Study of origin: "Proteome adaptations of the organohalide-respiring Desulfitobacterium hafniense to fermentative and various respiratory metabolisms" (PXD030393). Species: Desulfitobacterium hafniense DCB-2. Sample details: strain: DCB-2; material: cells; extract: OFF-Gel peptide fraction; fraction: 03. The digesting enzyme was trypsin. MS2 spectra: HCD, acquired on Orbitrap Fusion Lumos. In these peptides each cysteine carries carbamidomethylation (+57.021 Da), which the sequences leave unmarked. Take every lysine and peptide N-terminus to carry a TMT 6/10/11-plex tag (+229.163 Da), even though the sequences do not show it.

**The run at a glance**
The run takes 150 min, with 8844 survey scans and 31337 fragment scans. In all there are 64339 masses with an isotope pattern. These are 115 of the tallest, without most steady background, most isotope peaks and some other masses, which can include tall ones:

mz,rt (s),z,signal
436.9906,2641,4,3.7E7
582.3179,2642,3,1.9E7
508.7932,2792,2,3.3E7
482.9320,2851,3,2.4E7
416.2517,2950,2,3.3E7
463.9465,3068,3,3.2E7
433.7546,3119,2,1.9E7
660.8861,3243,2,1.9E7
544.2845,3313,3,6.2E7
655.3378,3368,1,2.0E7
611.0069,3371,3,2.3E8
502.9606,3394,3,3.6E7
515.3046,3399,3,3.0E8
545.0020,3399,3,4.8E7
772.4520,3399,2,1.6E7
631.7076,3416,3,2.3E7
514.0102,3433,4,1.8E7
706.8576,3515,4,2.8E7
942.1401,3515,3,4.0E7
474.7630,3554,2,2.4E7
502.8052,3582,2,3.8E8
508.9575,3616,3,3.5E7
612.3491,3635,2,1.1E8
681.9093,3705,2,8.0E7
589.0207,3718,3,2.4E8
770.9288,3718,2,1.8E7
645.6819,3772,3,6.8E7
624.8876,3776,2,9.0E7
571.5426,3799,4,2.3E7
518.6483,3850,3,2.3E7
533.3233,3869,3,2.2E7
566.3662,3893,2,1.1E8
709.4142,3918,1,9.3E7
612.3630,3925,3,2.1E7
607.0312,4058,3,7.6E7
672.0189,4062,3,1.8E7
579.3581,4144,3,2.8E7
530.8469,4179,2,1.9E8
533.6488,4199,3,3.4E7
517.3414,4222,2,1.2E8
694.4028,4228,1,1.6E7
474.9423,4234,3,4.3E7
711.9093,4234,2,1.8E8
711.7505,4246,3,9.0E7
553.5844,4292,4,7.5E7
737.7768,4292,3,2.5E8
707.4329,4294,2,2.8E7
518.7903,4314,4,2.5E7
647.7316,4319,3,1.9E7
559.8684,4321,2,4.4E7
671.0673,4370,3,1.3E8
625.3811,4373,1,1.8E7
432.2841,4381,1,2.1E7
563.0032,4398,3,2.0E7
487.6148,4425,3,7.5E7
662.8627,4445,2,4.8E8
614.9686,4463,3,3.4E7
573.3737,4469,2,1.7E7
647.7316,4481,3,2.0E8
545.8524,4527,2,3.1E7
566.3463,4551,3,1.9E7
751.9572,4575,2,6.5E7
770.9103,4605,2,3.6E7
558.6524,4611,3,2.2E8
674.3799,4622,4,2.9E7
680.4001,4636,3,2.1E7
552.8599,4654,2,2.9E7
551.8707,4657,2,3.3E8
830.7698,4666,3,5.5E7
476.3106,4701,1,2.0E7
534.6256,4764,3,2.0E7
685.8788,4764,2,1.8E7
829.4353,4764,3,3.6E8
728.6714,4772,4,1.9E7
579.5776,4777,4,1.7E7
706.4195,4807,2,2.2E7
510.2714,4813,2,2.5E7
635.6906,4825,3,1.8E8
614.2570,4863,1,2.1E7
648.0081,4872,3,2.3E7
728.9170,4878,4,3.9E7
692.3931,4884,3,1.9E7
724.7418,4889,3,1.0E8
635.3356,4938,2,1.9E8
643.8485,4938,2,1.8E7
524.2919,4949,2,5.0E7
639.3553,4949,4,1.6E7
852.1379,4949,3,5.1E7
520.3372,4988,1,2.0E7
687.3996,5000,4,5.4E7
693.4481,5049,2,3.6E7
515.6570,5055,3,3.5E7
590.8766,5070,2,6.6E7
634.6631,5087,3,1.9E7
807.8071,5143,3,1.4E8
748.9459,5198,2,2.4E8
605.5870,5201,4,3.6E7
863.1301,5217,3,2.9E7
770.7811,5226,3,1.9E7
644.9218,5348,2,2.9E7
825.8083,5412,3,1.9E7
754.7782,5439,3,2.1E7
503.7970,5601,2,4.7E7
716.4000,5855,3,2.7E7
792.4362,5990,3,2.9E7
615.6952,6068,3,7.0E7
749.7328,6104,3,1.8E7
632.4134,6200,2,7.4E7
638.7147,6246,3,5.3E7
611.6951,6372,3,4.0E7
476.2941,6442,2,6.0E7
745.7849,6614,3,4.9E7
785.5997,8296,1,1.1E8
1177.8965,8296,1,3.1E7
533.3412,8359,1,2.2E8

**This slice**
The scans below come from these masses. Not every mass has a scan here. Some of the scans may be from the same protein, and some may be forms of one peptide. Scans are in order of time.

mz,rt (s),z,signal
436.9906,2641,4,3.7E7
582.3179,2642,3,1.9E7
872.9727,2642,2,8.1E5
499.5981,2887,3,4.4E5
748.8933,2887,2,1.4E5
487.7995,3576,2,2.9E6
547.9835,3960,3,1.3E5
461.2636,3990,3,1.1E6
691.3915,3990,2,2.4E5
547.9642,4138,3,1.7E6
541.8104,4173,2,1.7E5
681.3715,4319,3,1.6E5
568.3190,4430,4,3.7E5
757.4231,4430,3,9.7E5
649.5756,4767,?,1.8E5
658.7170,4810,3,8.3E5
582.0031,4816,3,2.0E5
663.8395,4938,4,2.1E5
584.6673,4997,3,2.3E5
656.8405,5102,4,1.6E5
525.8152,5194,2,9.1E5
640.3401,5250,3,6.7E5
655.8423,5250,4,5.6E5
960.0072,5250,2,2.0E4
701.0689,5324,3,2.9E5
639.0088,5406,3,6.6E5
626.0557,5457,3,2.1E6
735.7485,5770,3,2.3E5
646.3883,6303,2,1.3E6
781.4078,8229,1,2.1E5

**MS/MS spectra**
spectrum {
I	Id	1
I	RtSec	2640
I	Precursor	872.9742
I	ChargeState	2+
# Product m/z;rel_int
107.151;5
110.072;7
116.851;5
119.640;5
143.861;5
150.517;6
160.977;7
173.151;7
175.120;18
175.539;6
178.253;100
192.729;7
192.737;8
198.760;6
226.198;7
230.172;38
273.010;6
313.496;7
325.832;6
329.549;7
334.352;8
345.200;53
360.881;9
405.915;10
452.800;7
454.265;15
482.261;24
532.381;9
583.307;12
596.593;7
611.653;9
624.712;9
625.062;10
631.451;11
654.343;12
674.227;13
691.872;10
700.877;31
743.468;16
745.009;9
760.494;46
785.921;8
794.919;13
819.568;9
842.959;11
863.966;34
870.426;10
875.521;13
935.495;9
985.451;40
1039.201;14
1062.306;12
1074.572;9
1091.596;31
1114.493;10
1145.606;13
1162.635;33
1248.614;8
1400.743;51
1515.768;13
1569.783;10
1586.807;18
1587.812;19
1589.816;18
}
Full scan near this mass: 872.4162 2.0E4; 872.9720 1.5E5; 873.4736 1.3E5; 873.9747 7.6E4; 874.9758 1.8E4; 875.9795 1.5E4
Fragment matches: y1 (175.120) | y2 (532.381) | y3 (631.451) | y4 (760.494) | y5 (875.521) | y7 (1091.596) | y8 (1162.635) | y10 (1400.743) | y10(2+) (700.877) | b1 (345.200) | b2 (482.261) | b3 (583.307) | b4 (654.343) | b6 (870.426) | b7 (985.451) | b8 (1114.493) | b10(2+) (785.921) | y4-NH3 (743.468) | y7-NH3 (1074.572) | y8-NH3 (1145.606) | y10-H2O(2+) (691.872) | a2 (454.265) | parent-H2O(2+) (863.966) | imm(H) (110.072) | cleaved tag (230.172)
Shortlist:
1. DHTASEDEVKR | 0.99

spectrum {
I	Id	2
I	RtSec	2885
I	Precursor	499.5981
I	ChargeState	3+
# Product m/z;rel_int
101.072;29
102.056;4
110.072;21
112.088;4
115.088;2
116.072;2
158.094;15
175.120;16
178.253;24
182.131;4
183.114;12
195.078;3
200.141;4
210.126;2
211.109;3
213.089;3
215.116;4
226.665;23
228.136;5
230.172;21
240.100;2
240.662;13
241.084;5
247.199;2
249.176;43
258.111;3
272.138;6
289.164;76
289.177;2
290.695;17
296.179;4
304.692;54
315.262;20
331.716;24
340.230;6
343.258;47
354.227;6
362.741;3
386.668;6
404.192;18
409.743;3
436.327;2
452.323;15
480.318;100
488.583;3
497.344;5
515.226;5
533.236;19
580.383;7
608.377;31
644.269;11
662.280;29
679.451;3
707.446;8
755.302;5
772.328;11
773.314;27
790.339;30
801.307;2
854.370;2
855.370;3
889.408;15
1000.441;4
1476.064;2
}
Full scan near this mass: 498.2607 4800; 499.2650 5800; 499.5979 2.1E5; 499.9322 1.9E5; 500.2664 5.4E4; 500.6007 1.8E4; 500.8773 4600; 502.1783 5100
Fragment matches: y1 (175.120) | y3 (289.164) | y4 (404.192) | y5 (533.236) | y6 (662.280) | y7 (790.339) | y8 (889.408) | b1 (343.258) | b2 (480.318) | b2(2+) (240.662) | b3 (608.377) | b3(2+) (304.692) | b4 (707.446) | b4(2+) (354.227) | y1-NH3 (158.094) | y2-NH3 (215.116) | y3-NH3 (272.138) | y5-H2O (515.226) | y6-H2O (644.269) | y7-H2O (772.328) | y7-NH3 (773.314) | y7-H2O(2+) (386.668) | y9-NH3 (1000.441) | b3-NH3(2+) (296.179) | b5-NH3(2+) (409.743) | a1 (315.262) | a2 (452.323) | a3 (580.383) | a4 (679.451) | internal QV-CO (200.141) | internal QV (228.136) | internal QE-H2O (240.100) | internal QE (258.111) | imm(Q) (101.072) | imm(E) (102.056) | imm(H) (110.072) | imm(R-NH3) (112.088) | cleaved tag (230.172)
Shortlist:
1. IHQVQEEDGGR | 0.99

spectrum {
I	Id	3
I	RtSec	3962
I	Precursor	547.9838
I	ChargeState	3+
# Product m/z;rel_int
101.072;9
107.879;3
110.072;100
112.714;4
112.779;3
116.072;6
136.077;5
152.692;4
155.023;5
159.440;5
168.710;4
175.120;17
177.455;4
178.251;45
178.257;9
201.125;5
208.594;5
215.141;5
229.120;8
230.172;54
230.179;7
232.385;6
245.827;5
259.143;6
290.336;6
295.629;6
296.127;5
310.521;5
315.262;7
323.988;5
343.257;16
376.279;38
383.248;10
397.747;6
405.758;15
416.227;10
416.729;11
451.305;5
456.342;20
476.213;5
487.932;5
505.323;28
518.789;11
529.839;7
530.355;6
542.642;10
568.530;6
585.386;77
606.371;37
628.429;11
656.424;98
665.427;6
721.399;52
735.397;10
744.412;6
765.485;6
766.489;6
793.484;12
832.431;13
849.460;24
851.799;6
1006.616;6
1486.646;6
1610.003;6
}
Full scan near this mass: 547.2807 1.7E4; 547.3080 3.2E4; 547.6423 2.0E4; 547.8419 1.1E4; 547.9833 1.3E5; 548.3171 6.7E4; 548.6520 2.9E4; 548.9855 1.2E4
Fragment matches: y1 (376.279) | y2 (505.323) | y3 (606.371) | y4 (721.399) | y5 (849.460) | b1 (343.257) | b2 (456.342) | b3 (585.386) | b4 (656.424) | b5 (793.484) | b7(2+) (518.789) | y5-NH3 (832.431) | y5-H2O(2+) (416.227) | a1 (315.262) | a4 (628.429) | a5 (765.485) | imm(Q) (101.072) | imm(H) (110.072) | cleaved tag (230.172) | y5-H2O(2+) isotope (416.729)
Shortlist:
1. LLEAHQDTEK | 0.99

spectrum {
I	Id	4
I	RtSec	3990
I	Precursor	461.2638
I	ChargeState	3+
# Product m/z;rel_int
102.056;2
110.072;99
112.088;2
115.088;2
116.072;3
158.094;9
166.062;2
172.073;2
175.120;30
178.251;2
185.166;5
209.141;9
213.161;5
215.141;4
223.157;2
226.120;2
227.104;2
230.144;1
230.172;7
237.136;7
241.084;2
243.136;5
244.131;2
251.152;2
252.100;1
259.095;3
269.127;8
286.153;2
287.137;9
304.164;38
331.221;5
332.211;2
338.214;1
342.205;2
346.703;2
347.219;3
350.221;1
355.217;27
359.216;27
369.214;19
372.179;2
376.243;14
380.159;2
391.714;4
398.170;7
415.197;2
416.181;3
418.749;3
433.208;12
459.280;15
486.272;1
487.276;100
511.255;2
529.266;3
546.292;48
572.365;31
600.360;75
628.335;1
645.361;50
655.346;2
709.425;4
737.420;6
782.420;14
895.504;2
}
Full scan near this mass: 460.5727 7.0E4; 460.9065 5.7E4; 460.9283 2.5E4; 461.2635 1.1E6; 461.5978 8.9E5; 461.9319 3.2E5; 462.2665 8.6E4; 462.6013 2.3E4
Fragment matches: y1 (175.120) | y2 (304.164) | y3 (433.208) | y4 (546.292) | y5 (645.361) | y6 (782.420) | y6(2+) (391.714) | y7 (895.504) | b1 (359.216) | b2 (487.276) | b3 (600.360) | b4 (737.420) | b4(2+) (369.214) | b5(2+) (418.749) | y1-NH3 (158.094) | y2-H2O (286.153) | y2-NH3 (287.137) | y3-H2O (415.197) | y3-NH3 (416.181) | y4-NH3 (529.266) | y5-NH3 (628.335) | a1 (331.221) | a2 (459.280) | a3 (572.365) | a4 (709.425) | internal VL-CO (185.166) | internal HV-CO (209.141) | internal VL (213.161) | internal LE-CO (215.141) | internal LH-CO (223.157) | internal HV (237.136) | internal EE-H2O (241.084) | internal LE (243.136) | internal LH (251.152) | internal EE (259.095) | internal VLE (342.205) | internal LHV (350.221) | internal LEE (372.179) | imm(E) (102.056) | imm(H) (110.072) | imm(R-NH3) (112.088) | cleaved tag (230.172)
Shortlist:
1. EQLHVLEER | 0.99

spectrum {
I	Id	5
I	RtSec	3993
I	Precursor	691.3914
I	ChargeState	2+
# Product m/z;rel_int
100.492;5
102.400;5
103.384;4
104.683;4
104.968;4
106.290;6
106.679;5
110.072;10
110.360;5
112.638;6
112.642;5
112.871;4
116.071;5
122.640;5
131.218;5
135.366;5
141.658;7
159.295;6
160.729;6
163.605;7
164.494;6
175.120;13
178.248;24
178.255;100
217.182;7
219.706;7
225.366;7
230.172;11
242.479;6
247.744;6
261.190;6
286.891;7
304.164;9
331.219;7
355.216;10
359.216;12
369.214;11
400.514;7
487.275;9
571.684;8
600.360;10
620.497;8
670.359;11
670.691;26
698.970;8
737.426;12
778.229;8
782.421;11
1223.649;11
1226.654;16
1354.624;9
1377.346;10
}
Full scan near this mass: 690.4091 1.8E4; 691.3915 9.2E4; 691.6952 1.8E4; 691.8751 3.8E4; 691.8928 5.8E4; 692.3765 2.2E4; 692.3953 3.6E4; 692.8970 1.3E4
The same neutral mass as scan 4, in a different charge state and at about the same time. The peaks in common include scan 4's b1, b2, b3, b4, b4(2+), y1, y2 and y6.
Fragment matches: y1 (175.120) | y2 (304.164) | y6 (782.421) | b1 (359.216) | b2 (487.275) | b3 (600.360) | b4 (737.426) | b4(2+) (369.214) | a1 (331.219) | imm(H) (110.072) | cleaved tag (230.172)
Shortlist:
1. EQLHVLEER | 0.99

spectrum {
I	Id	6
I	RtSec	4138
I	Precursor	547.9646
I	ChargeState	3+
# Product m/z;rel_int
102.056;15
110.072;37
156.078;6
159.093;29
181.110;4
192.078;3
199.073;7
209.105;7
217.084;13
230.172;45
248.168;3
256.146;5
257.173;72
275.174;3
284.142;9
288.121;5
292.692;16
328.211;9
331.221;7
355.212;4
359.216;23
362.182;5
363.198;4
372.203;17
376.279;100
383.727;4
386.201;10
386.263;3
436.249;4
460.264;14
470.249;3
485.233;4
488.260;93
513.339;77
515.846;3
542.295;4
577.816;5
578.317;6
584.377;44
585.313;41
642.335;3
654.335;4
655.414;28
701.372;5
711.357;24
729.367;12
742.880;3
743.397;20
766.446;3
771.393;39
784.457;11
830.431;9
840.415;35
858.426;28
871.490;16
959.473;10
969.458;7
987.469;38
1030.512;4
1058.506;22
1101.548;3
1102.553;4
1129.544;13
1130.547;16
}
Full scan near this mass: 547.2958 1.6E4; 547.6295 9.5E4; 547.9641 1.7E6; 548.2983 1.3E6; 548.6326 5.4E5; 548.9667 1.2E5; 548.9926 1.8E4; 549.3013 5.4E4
Fragment matches: y1 (376.279) | y2 (513.339) | y2(2+) (257.173) | y3 (584.377) | y3(2+) (292.692) | y4 (655.414) | y4(2+) (328.211) | y5 (784.457) | y6 (871.490) | y6(2+) (436.249) | y8(2+) (577.816) | y9(2+) (642.335) | b1 (359.216) | b2 (488.260) | b3 (585.313) | b4 (771.393) | b5 (858.426) | b6 (987.469) | b7 (1058.506) | b8 (1129.544) | y5-H2O (766.446) | y5-H2O(2+) (383.727) | b2-H2O (470.249) | b5-H2O (840.415) | b6-H2O (969.458) | a1 (331.221) | a2 (460.264) | a4 (743.397) | a5 (830.431) | a6 (959.473) | a7 (1030.512) | a8 (1101.548) | internal AH-CO (181.110) | internal SE-H2O (199.073) | internal AH (209.105) | internal SE (217.084) | internal PW-CO (256.146) | internal PW (284.142) | internal SEA (288.121) | imm(E) (102.056) | imm(H) (110.072) | imm(W) (159.093) | cleaved tag (230.172) | y8(2+) isotope (578.317) | a8 isotope (1102.553) | b8 isotope (1130.547)
Shortlist:
1. EEPWSEAAHK | 0.99

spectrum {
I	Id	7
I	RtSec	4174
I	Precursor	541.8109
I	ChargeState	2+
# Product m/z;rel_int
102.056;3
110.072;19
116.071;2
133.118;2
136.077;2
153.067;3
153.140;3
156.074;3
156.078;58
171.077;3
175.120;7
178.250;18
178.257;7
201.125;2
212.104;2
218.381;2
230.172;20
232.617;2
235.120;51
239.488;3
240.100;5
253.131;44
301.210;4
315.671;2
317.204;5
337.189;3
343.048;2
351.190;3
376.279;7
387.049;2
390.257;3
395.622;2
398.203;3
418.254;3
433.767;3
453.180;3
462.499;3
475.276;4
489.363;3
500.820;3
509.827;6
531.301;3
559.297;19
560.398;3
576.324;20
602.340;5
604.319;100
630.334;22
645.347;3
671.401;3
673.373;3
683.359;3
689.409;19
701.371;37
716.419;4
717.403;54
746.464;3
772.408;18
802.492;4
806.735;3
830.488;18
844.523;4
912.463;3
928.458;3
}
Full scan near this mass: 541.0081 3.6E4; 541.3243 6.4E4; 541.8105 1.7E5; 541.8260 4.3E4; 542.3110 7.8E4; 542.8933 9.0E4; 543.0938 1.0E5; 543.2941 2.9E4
Fragment matches: y1 (156.078) | y2 (253.131) | b1 (317.204) | b2 (418.254) | b3 (475.276) | b4 (604.319) | b5 (717.403) | b6 (830.488) | y2-H2O (235.120) | a2 (390.257) | a4 (576.324) | a5 (689.409) | a6 (802.492) | imm(E) (102.056) | imm(H) (110.072) | cleaved tag (230.172)
Shortlist:
1. STGEILPH | 0.99

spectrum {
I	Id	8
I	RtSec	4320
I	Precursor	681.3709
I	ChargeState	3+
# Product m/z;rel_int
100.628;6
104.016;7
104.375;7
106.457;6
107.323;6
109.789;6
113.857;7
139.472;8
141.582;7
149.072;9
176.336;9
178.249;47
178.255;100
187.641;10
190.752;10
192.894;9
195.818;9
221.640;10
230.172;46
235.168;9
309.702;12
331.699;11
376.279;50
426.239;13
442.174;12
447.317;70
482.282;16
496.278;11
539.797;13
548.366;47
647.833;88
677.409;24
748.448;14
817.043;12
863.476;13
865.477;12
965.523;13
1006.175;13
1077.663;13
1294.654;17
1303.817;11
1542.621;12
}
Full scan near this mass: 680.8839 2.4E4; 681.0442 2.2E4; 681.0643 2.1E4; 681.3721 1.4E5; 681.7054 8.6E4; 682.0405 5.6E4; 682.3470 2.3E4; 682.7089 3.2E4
Fragment matches: y1 (376.279) | y2 (447.317) | y3 (548.366) | y4 (677.409) | y5 (748.448) | y6 (863.476) | b3(2+) (331.699) | b6(2+) (496.278) | b7(2+) (539.797) | b9 (1294.654) | b9(2+) (647.833) | cleaved tag (230.172)
Shortlist:
1. RFEESLSTDAETAK | 0.99

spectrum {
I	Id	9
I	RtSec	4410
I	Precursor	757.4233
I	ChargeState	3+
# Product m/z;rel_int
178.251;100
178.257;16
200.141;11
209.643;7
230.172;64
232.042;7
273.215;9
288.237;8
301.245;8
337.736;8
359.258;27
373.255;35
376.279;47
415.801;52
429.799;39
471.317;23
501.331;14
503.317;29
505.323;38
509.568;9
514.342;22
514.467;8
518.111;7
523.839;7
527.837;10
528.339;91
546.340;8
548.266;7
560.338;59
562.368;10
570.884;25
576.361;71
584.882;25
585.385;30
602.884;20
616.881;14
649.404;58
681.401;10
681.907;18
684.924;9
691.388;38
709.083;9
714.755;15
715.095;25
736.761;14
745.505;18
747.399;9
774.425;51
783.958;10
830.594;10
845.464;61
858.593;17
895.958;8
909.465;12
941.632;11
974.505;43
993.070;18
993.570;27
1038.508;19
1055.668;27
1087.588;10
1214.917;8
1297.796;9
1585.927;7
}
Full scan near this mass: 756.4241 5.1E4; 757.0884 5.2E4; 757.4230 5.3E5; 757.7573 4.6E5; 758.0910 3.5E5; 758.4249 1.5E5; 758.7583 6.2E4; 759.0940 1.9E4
Fragment matches: y1 (376.279) | y2 (505.323) | y3 (576.361) | y4 (691.388) | y6 (909.465) | y7 (1038.508) | b2(2+) (337.736) | b3 (745.505) | b3(2+) (373.255) | b4 (858.593) | b4(2+) (429.799) | b5(2+) (503.317) | b6(2+) (560.338) | b7(2+) (616.881) | b8(2+) (681.401) | y5-CH4SO (774.425) | y6-CH4SO (845.464) | y7-CH4SO (974.505) | y8-CH4SO (1087.588) | b5-CH4SO (941.632) | b6-CH4SO (1055.668) | b8-CH4SO (1297.796) | a4 (830.594) | cleaved tag (230.172)
Shortlist:
1. KSAIM(+15.99)NIEAM(+15.99)DAEK | 0.99

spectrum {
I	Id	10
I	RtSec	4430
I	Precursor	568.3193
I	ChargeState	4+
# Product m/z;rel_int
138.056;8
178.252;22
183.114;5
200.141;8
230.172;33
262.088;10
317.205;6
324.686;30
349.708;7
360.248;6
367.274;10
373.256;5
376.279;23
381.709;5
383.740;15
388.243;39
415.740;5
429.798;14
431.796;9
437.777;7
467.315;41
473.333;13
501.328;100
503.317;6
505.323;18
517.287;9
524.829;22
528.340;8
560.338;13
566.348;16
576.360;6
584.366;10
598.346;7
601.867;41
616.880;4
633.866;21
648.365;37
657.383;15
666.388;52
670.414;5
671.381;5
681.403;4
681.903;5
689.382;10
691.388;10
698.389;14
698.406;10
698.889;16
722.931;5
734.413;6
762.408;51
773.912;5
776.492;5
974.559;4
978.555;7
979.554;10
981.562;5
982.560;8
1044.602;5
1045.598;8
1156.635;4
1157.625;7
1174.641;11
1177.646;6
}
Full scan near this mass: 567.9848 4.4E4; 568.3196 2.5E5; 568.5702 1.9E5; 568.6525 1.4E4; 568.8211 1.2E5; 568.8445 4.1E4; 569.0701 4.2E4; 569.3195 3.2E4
Same neutral mass as scan 9, in a different charge state and at about the same time. Recurring here: that scan's b5(2+), b6(2+), b7(2+), b8(2+), y1, y2, y3 and y4.
Fragment matches: y1 (376.279) | y2 (505.323) | y3 (576.360) | y4 (691.388) | b3(2+) (373.256) | b4(2+) (429.798) | b5(2+) (503.317) | b6(2+) (560.338) | b7(2+) (616.880) | b8(2+) (681.403) | cleaved tag (230.172) | b8(2+) isotope (681.903)
Shortlist:
1. KSAIM(+15.99)NIEAM(+15.99)DAEK | 0.90

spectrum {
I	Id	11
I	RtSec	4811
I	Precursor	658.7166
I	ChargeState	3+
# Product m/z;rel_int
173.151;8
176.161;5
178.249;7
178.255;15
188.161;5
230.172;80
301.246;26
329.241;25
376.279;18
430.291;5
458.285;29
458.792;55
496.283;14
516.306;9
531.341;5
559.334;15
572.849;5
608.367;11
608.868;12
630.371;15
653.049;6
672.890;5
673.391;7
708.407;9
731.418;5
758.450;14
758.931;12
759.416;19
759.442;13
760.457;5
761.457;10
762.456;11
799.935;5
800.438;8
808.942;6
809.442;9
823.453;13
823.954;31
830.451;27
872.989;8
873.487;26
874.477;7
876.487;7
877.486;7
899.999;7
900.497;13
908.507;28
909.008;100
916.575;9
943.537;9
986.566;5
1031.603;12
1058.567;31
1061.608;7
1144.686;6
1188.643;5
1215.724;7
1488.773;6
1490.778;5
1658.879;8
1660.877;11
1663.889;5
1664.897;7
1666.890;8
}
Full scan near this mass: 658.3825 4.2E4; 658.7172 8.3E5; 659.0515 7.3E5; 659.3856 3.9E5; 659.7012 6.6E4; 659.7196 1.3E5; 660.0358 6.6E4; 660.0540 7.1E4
Fragment matches: y9 (1215.724) | y9(2+) (608.367) | y10(2+) (672.890) | y11(2+) (708.407) | b3 (559.334) | b4 (630.371) | b5 (759.416) | a3 (531.341) | a5 (731.418) | parent-NH3(3+) (653.049) | cleaved tag (230.172) | y9(2+) isotope (608.868) | y10(2+) isotope (673.391)
Shortlist:
1. SEIAELNRM(+15.99)IQRLR | 0.40

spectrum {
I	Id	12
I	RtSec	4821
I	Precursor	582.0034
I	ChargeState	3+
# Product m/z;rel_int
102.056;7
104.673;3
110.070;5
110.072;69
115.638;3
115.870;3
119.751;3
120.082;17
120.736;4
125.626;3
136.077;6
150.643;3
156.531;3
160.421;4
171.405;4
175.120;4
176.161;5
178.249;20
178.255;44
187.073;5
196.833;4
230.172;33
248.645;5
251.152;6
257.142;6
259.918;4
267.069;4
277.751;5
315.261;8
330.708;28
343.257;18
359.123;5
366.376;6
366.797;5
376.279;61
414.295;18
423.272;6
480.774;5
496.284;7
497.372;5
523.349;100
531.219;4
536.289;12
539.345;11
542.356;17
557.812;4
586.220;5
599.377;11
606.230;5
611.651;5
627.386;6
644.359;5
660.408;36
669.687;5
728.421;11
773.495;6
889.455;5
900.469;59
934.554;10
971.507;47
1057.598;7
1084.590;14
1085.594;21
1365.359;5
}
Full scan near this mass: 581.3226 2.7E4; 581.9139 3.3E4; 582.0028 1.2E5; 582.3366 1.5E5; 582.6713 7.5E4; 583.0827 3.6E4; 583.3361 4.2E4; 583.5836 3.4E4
Fragment matches: y1 (376.279) | y2 (523.349) | y3 (660.408) | y3(2+) (330.708) | y4 (773.495) | b1 (343.257) | b2 (414.295) | b3 (542.356) | b4 (599.377) | b5 (728.421) | b7 (900.469) | b8 (971.507) | b9 (1084.590) | a1 (315.261) | internal GE (187.073) | internal LH (251.152) | internal GEGD (359.123) | imm(E) (102.056) | imm(H) (110.072) | imm(F) (120.082) | cleaved tag (230.172)
Shortlist:
1. IAQGEGDALHFK | 0.99

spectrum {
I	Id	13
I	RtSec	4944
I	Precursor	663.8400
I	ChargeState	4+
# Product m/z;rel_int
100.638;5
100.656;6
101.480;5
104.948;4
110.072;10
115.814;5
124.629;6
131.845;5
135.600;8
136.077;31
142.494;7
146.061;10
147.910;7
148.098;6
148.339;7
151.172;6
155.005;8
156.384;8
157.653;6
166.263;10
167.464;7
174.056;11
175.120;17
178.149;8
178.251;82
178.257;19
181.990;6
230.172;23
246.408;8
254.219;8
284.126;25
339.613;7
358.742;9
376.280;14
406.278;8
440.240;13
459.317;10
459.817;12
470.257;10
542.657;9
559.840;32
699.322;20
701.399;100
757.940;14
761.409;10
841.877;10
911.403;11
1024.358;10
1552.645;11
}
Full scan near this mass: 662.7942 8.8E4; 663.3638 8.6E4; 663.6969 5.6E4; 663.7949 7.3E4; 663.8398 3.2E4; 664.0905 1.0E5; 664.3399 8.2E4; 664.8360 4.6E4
Fragment matches: y1 (175.120) | y3 (440.240) | y6 (699.322) | b2(2+) (358.742) | b5(2+) (559.840) | b8(2+) (701.399) | b9(2+) (757.940) | y8-CH4SO (911.403) | b3-H2O(2+) (406.278) | internal PAD (284.126) | imm(H) (110.072) | imm(Y) (136.077) | cleaved tag (230.172)
Shortlist:
1. KELAW(+31.99)PADLYM(+15.99)EGSDQHR | 0.40

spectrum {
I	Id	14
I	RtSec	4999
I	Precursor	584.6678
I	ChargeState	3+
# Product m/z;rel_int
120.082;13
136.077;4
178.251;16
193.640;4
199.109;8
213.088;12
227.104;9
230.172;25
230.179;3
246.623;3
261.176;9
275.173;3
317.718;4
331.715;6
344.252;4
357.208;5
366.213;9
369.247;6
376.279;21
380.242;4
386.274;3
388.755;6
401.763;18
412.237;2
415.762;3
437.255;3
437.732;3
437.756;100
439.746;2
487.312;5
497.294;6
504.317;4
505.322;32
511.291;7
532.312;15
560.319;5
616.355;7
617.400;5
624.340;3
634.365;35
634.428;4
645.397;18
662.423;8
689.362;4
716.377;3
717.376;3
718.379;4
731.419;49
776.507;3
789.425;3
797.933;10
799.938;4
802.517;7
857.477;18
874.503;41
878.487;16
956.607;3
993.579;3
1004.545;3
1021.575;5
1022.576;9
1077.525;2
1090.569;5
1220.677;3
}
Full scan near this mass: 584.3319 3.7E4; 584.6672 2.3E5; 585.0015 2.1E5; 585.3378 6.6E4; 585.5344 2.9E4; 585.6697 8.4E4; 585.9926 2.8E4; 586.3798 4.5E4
Fragment matches: y1 (376.279) | y2 (505.322) | y3 (634.365) | y4 (731.419) | y4(2+) (366.213) | y5 (878.487) | y5(2+) (439.746) | y7 (1090.569) | b1 (386.274) | b1(2+) (193.640) | b2(2+) (275.173) | b3 (662.423) | b3(2+) (331.715) | b4(2+) (380.242) | b5 (874.503) | b5(2+) (437.756) | b6 (1021.575) | b6(2+) (511.291) | b8(2+) (624.340) | y2-H2O (487.312) | y3-H2O (616.355) | y4-H2O(2+) (357.208) | b2-NH3 (532.312) | b3-NH3 (645.397) | b5-NH3 (857.477) | b6-NH3 (1004.545) | a3 (634.428) | a6 (993.579) | internal PE-CO (199.109) | internal PD (213.088) | internal PE (227.104) | imm(F) (120.082) | imm(Y) (136.077) | cleaved tag (230.172)
Shortlist:
1. RYLPDFPEEK | 0.99

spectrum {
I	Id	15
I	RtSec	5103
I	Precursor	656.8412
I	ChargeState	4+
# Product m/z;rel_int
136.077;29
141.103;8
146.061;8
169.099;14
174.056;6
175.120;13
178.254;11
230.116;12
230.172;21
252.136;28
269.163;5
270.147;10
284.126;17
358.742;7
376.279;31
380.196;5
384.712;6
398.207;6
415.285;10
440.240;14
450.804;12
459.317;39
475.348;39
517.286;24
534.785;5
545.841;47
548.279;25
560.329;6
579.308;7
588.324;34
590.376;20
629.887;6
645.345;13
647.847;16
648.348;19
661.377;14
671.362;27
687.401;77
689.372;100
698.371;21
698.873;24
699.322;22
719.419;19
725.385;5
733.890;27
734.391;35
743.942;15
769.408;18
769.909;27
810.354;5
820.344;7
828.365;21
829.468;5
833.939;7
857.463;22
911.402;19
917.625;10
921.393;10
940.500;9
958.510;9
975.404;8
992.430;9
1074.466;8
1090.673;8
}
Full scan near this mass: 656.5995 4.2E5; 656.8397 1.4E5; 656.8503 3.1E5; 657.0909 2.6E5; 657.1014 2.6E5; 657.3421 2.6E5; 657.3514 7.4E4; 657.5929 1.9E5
Fragment matches: y1 (175.120) | y3 (440.240) | y6 (699.322) | y7 (828.365) | y8 (975.404) | b2(2+) (358.742) | b3(2+) (415.285) | b4(2+) (450.804) | b5 (1090.673) | b5(2+) (545.841) | b7(2+) (629.887) | b8(2+) (687.401) | b9(2+) (743.942) | y7-H2O (810.354) | y8-CH4SO (911.402) | y9-CH4SO (1074.466) | internal PAD (284.126) | imm(Y) (136.077) | cleaved tag (230.172)
Shortlist:
1. KELAW(+3.99)PADLYM(+15.99)EGSDQHR | 0.90

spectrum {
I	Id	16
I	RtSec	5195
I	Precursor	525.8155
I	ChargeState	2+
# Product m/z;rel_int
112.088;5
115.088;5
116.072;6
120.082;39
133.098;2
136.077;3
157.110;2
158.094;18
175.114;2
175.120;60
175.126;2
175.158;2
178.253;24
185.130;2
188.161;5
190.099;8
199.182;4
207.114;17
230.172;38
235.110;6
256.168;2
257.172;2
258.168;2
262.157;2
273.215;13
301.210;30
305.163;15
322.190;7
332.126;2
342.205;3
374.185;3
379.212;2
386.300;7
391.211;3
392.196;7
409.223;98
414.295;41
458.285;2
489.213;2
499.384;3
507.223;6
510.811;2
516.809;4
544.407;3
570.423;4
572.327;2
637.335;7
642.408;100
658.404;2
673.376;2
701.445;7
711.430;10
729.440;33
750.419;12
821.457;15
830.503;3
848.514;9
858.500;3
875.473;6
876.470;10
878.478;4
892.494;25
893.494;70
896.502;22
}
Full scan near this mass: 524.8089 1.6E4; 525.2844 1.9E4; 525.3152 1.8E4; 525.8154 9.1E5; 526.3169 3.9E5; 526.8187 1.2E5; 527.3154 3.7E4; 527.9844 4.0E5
Fragment matches: y1 (175.120) | y2 (322.190) | y3 (409.223) | y5 (637.335) | y6 (750.419) | b1 (301.210) | b2 (414.295) | b4 (642.408) | b5 (729.440) | y1-H2O (157.110) | y1-NH3 (158.094) | y2-NH3 (305.163) | y3-H2O (391.211) | y3-NH3 (392.196) | y4-NH3 (507.223) | b5-H2O (711.430) | b6-H2O (858.500) | a1 (273.215) | a2 (386.300) | a3 (499.384) | a5 (701.445) | parent-H2O(2+) (516.809) | internal SF-CO (207.114) | internal SF (235.110) | internal LID (342.205) | imm(R-NH3) (112.088) | imm(F) (120.082) | cleaved tag (230.172)
Shortlist:
1. ALIDSFR | 0.95

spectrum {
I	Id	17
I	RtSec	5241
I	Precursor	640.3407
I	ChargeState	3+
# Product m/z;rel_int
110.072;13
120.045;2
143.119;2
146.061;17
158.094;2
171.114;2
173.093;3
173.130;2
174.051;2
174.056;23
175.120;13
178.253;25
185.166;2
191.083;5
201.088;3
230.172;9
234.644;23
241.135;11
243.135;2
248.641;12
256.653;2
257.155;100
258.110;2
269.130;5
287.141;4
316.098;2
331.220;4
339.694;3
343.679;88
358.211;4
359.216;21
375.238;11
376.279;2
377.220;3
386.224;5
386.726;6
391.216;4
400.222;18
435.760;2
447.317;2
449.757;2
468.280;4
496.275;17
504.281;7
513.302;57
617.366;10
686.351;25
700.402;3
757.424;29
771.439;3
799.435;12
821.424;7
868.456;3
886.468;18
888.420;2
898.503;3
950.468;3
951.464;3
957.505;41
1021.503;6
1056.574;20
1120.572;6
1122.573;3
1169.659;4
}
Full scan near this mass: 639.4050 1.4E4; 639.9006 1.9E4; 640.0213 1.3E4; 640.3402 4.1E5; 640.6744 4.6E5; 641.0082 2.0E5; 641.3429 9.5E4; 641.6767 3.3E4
Fragment matches: y1 (175.120) | y3 (375.238) | y4 (504.281) | y5 (617.366) | y7 (821.424) | y8 (950.468) | y9 (1021.503) | y10 (1120.572) | b1 (359.216) | b2 (496.275) | b2(2+) (248.641) | b3 (686.351) | b3(2+) (343.679) | b4 (799.435) | b4(2+) (400.222) | b5 (898.503) | b5(2+) (449.757) | y1-NH3 (158.094) | y3-NH3 (358.211) | y6-CH4SO (700.402) | y7-CH4SO (757.424) | y8-CH4SO (886.468) | y9-CH4SO (957.505) | y10-CH4SO (1056.574) | y11-CH4SO (1169.659) | b4-H2O(2+) (391.216) | a1 (331.220) | a2 (468.280) | a4 (771.439) | internal AEG (258.110) | imm(H) (110.072) | cleaved tag (230.172) | y8 isotope (951.464)
Shortlist:
1. EHW(+3.99)LVAEGM(+15.99)LESLR | 0.90

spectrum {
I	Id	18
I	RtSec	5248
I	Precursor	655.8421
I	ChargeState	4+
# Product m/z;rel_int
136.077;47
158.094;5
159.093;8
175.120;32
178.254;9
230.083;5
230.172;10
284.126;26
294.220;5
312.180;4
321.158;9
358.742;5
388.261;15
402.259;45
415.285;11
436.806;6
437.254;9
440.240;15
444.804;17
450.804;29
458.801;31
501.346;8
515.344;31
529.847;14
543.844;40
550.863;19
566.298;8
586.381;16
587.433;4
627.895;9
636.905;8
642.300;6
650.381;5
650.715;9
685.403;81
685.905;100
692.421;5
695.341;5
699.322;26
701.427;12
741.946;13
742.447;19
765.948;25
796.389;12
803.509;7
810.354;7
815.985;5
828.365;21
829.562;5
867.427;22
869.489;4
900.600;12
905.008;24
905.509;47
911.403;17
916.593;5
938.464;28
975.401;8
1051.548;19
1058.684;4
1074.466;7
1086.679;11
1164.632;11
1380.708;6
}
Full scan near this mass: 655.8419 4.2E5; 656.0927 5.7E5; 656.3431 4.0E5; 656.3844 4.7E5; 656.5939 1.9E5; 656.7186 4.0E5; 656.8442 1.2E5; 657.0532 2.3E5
Relative to scan 15, this peptide measures about 4.00 Da lighter. The peaks in common include scan 15's b2(2+), b3(2+), b4(2+), y1, y3, y6, y7 and y8. Moved by the same mass, divided by the ion's charge: that scan's b5 to 1086.679, b5(2+) to 543.844, b7(2+) to 627.895, b8(2+) to 685.403, b9(2+) to 741.946.
Fragment matches: y1 (175.120) | y2 (312.180) | y3 (440.240) | y5 (642.300) | y6 (699.322) | y7 (828.365) | y8 (975.401) | b1 (587.433) | b1(2+) (294.220) | b2(2+) (358.742) | b3 (829.562) | b3(2+) (415.285) | b4 (900.600) | b4(2+) (450.804) | b5 (1086.679) | b5(2+) (543.844) | b7(2+) (627.895) | b8(2+) (685.403) | b9(2+) (741.946) | y1-NH3 (158.094) | y7-H2O (810.354) | y8-CH4SO (911.403) | y9-CH4SO (1074.466) | a5 (1058.684) | internal PAD (284.126) | imm(Y) (136.077) | imm(W) (159.093) | cleaved tag (230.172) | b8(2+) isotope (685.905) | b9(2+) isotope (742.447)
Shortlist:
1. KELAWPADLYM(+15.99)EGSDQHR | 0.99
Probable co-eluting peptide: KSEILAATEEVYR (3+, m/z 656.38): y3 (437.254) | y4 (566.298) | y5 (695.341) | y6 (796.389) | b3 (803.509) | y7 (867.427) | b4 (916.593) | y8 (938.464) | y9 (1051.548) | y10 (1164.632) | y12 (1380.708)

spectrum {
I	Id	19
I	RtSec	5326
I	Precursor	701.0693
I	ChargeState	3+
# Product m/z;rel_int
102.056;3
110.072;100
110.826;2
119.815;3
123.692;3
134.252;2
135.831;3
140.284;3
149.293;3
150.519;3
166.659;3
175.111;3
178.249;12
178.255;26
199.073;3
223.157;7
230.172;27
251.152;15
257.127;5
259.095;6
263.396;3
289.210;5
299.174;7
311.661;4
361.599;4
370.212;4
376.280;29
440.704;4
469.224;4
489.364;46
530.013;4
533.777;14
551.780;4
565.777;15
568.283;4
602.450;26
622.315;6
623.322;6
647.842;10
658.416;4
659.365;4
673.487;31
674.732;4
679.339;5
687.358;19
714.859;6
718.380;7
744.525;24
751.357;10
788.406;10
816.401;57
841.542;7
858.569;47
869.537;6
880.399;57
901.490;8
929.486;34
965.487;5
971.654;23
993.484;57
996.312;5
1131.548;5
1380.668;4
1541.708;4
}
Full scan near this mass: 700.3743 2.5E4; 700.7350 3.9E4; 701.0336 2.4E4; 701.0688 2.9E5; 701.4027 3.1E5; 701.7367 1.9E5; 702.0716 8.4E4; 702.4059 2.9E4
Fragment matches: y1 (376.280) | y2 (489.364) | y3 (602.450) | y4 (673.487) | y5 (744.525) | y6 (858.569) | y7 (971.654) | b4 (622.315) | b5 (751.357) | b6 (880.399) | b7 (993.484) | b8(2+) (565.777) | b10(2+) (679.339) | b11(2+) (714.859) | y6-NH3 (841.542) | b5-CH4SO (687.358) | b6-CH4SO (816.401) | b7-CH4SO (929.486) | a1 (289.210) | a7 (965.487) | internal IH-CO (223.157) | internal IH (251.152) | internal NAA (257.127) | internal EE (259.095) | internal LNA (299.174) | internal LNAA (370.212) | imm(E) (102.056) | imm(H) (110.072) | cleaved tag (230.172)
Shortlist:
1. SM(+15.99)ASEEIHLNAALLK | 0.99

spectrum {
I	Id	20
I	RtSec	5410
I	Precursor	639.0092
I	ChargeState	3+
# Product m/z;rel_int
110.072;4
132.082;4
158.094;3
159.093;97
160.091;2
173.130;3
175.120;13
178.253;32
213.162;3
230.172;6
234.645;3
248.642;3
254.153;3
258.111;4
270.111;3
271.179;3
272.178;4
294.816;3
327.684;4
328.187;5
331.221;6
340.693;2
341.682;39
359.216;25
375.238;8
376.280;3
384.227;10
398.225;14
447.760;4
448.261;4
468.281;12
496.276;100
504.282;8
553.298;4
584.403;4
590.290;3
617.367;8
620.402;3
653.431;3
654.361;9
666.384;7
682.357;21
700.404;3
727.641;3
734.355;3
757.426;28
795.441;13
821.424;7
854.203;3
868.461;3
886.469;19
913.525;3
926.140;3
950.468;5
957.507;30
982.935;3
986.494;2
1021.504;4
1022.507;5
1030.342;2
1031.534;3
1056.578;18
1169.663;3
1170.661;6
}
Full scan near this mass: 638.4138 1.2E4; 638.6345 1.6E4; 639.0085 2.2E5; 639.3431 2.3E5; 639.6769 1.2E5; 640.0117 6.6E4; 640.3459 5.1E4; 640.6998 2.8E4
Against scan 17, the neutral mass is about 3.99 Da lighter. The peaks in common include that scan's b2(2+), y1, y3, y4, y5, y7, y8 and y9. Moved by the same mass, divided by the ion's charge: scan 17's b3 to 682.357, b3(2+) to 341.682, b4 to 795.441, b4(2+) to 398.225, b5(2+) to 447.760.
Fragment matches: y1 (175.120) | y3 (375.238) | y4 (504.282) | y5 (617.367) | y7 (821.424) | y8 (950.468) | y9 (1021.504) | b1 (359.216) | b2 (496.276) | b2(2+) (248.642) | b3 (682.357) | b3(2+) (341.682) | b4 (795.441) | b4(2+) (398.225) | b5(2+) (447.760) | y1-NH3 (158.094) | y2-NH3 (271.179) | y6-CH4SO (700.404) | y7-CH4SO (757.426) | y8-CH4SO (886.469) | y9-CH4SO (957.507) | y10-CH4SO (1056.578) | y11-CH4SO (1169.663) | a1 (331.221) | a2 (468.281) | a3 (654.361) | internal LV (213.162) | internal AEG (258.111) | imm(H) (110.072) | imm(W) (159.093) | cleaved tag (230.172) | y9 isotope (1022.507)
Shortlist:
1. EHWLVAEGM(+15.99)LESLR | 0.99

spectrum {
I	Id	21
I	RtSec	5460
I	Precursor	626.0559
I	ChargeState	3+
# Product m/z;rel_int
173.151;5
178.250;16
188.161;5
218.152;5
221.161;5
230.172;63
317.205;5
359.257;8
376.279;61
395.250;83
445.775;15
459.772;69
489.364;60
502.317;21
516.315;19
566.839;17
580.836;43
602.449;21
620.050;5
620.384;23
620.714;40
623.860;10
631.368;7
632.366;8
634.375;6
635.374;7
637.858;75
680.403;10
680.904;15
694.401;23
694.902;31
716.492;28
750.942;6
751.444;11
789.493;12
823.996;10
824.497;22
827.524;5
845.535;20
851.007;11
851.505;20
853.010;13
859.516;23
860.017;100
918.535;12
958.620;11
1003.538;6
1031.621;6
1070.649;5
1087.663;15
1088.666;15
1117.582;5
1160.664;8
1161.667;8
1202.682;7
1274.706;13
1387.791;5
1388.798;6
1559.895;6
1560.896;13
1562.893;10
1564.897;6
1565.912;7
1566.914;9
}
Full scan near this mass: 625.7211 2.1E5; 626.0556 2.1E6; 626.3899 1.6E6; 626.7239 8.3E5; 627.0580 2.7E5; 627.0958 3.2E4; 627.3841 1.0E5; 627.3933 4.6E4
Fragment matches: y1 (376.279) | y2 (489.364) | y3 (602.449) | y4 (716.492) | y5 (845.535) | y6 (958.620) | y7 (1087.663) | y8 (1202.682) | b1 (317.205) | b3 (789.493) | b3(2+) (395.250) | b4 (918.535) | b4(2+) (459.772) | b5 (1031.621) | b5(2+) (516.315) | b6 (1160.664) | b6(2+) (580.836) | b7 (1274.706) | b7(2+) (637.858) | b8 (1387.791) | b8(2+) (694.401) | b9(2+) (750.942) | y5-H2O (827.524) | parent-H2O(3+) (620.050) | parent-NH3(3+) (620.384) | cleaved tag (230.172) | parent-NH3(3+) isotope (620.714) | b8(2+) isotope (694.902) | y7 isotope (1088.666) | b6 isotope (1161.667) | b8 isotope (1388.798)
Shortlist:
1. SKDEIENLLK | 0.99

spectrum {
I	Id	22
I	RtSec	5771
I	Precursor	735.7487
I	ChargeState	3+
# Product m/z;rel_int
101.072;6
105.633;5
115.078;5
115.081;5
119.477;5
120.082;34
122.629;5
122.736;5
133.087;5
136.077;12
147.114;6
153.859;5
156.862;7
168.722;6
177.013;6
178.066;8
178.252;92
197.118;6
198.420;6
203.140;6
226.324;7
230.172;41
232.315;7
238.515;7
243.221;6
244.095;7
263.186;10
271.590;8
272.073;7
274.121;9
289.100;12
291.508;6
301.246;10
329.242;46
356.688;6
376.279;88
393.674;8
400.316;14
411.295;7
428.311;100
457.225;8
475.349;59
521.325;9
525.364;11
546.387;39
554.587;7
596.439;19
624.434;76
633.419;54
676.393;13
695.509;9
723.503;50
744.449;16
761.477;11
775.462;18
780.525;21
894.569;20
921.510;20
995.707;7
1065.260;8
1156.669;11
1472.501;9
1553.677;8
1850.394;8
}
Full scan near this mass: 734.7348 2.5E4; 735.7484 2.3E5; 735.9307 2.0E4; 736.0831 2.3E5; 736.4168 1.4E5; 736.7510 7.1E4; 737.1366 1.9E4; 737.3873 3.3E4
Fragment matches: y1 (376.279) | y2 (475.349) | y3 (546.387) | y4 (633.419) | y5 (761.477) | y6 (921.510) | b1 (329.242) | b2 (428.311) | b3 (525.364) | b4 (624.434) | b5 (723.503) | b6 (780.525) | b7 (894.569) | b9 (1156.669) | y5-NH3 (744.449) | a1 (301.246) | a2 (400.316) | a4 (596.439) | a5 (695.509) | internal DQ (244.095) | internal QC (289.100) | imm(Q) (101.072) | imm(F) (120.082) | cleaved tag (230.172)
Shortlist:
1. VVPVVGNFDQCQSAVK | 0.99

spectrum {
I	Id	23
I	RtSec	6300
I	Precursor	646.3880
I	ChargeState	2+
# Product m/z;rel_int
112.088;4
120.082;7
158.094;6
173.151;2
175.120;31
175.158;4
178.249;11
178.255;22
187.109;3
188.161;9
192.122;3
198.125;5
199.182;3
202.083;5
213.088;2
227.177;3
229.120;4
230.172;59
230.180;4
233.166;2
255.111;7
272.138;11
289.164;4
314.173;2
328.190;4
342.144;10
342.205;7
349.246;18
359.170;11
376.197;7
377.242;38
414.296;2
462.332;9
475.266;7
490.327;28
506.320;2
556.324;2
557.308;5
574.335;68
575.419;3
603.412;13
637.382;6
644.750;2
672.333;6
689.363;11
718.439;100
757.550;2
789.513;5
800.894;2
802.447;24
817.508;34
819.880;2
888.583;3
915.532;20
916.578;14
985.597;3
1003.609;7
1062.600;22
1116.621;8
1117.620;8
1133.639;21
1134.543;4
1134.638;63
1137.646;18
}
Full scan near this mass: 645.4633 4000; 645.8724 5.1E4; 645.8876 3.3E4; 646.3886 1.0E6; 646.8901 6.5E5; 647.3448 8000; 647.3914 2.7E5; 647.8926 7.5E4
Fragment matches: y1 (175.120) | y2 (289.164) | y3 (376.197) | y4 (475.266) | y5 (574.335) | y6 (689.363) | y7 (802.447) | y8 (915.532) | b1 (377.242) | b2 (490.327) | b3 (603.412) | b4 (718.439) | b5 (817.508) | b6 (916.578) | b7 (1003.609) | y1-NH3 (158.094) | y2-NH3 (272.138) | y3-NH3 (359.170) | y5-H2O (556.324) | y5-NH3 (557.308) | y6-NH3 (672.333) | b7-H2O (985.597) | a1 (349.246) | a2 (462.332) | a3 (575.419) | a5 (789.513) | a6 (888.583) | parent-H2O(2+) (637.382) | internal VS (187.109) | internal IL-CO (199.182) | internal SN (202.083) | internal IL (227.177) | internal LD (229.120) | internal DVV (314.173) | internal LDV (328.190) | internal ILD (342.205) | imm(R-NH3) (112.088) | imm(F) (120.082) | cleaved tag (230.172)
Shortlist:
1. FILDVVSNR | 0.99

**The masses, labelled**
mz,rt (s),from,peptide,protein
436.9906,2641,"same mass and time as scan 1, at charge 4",DHTASEDEVKR,frr
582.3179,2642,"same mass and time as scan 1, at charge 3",DHTASEDEVKR,frr
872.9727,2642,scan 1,DHTASEDEVKR,frr
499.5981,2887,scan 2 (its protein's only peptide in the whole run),IHQVQEEDGGR,Purine nucleoside phosphorylase (B8FT45) (rests on one peptide)
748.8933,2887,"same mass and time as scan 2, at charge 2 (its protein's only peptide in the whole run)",IHQVQEEDGGR,Purine nucleoside phosphorylase (B8FT45) (rests on one peptide)
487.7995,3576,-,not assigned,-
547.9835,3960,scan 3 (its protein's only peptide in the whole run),LLEAHQDTEK,Flagellar FliJ protein (B8FTR2) (rests on one peptide)
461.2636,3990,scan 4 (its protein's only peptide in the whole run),EQLHVLEER,ABC transporter related (B8FU84) (rests on one peptide)
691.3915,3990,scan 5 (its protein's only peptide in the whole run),EQLHVLEER,ABC transporter related (B8FU84) (rests on one peptide)
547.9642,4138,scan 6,EEPWSEAAHK,Cell divisionFtsK/SpoIIIE (B8FYQ4)
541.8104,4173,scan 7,STGEILPH,Glyceraldehyde-3-phosphate dehydrogenase (B8FX86)
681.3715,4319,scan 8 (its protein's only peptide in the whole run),RFEESLSTDAETAK,rpsT (rests on one peptide)
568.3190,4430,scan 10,KSAIM(+15.99)NIEAM(+15.99)DAEK,4Fe-4S ferredoxin-type domain-containing protein (B8G045)
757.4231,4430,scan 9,KSAIM(+15.99)NIEAM(+15.99)DAEK,4Fe-4S ferredoxin-type domain-containing protein (B8G045)
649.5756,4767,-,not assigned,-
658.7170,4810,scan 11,SEIAELNRM(+15.99)IQRLR (only a guess),-
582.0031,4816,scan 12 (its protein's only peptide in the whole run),IAQGEGDALHFK,Amino acid permease-associated region (B8G263) (rests on one peptide)
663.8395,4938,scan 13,KELAW(+31.99)PADLYM(+15.99)EGSDQHR (only a guess),"ileS, if the peptide is right"
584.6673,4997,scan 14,RYLPDFPEEK,Threonine synthase (B8G015)
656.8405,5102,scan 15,KELAW(+3.99)PADLYM(+15.99)EGSDQHR,ileS
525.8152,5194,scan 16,ALIDSFR,4Fe-4S ferredoxin-type domain-containing protein (B8G045)
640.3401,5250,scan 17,EHW(+3.99)LVAEGM(+15.99)LESLR,ileS
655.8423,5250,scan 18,KELAWPADLYM(+15.99)EGSDQHR,ileS
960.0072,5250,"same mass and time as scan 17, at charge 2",EHW(+3.99)LVAEGM(+15.99)LESLR,ileS
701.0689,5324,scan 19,SM(+15.99)ASEEIHLNAALLK,4Fe-4S ferredoxin-type domain-containing protein (B8G045)
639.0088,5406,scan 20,EHWLVAEGM(+15.99)LESLR,ileS
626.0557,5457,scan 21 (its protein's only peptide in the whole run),SKDEIENLLK,dxs (rests on one peptide)
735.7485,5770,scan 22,VVPVVGNFDQCQSAVK,Threonine synthase (B8G015)
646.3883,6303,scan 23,FILDVVSNR,4Fe-4S ferredoxin-type domain-containing protein (B8G045)
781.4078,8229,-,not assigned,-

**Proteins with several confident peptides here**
- Scans 9, 10, 16, 19 and 23: 4 peptides of 4Fe-4S ferredoxin-type domain-containing protein (Dhaf_3083, B8G045). These scans cover residues 109-123, 400-408, 528-541 and 555-561 of its 717 residues.
- Scans 14 and 22: 2 peptides of Threonine synthase (Dhaf_3053, B8G015). These scans cover residues 58-67 and 185-200 of its 494 residues.
- Scans 15, 17, 18 and 20: 2 peptides of Isoleucine--tRNA ligase (ileS, B8FT35). These scans cover residues 261-274 and 542-559 of its 922 residues. Scan 13 may belong here too.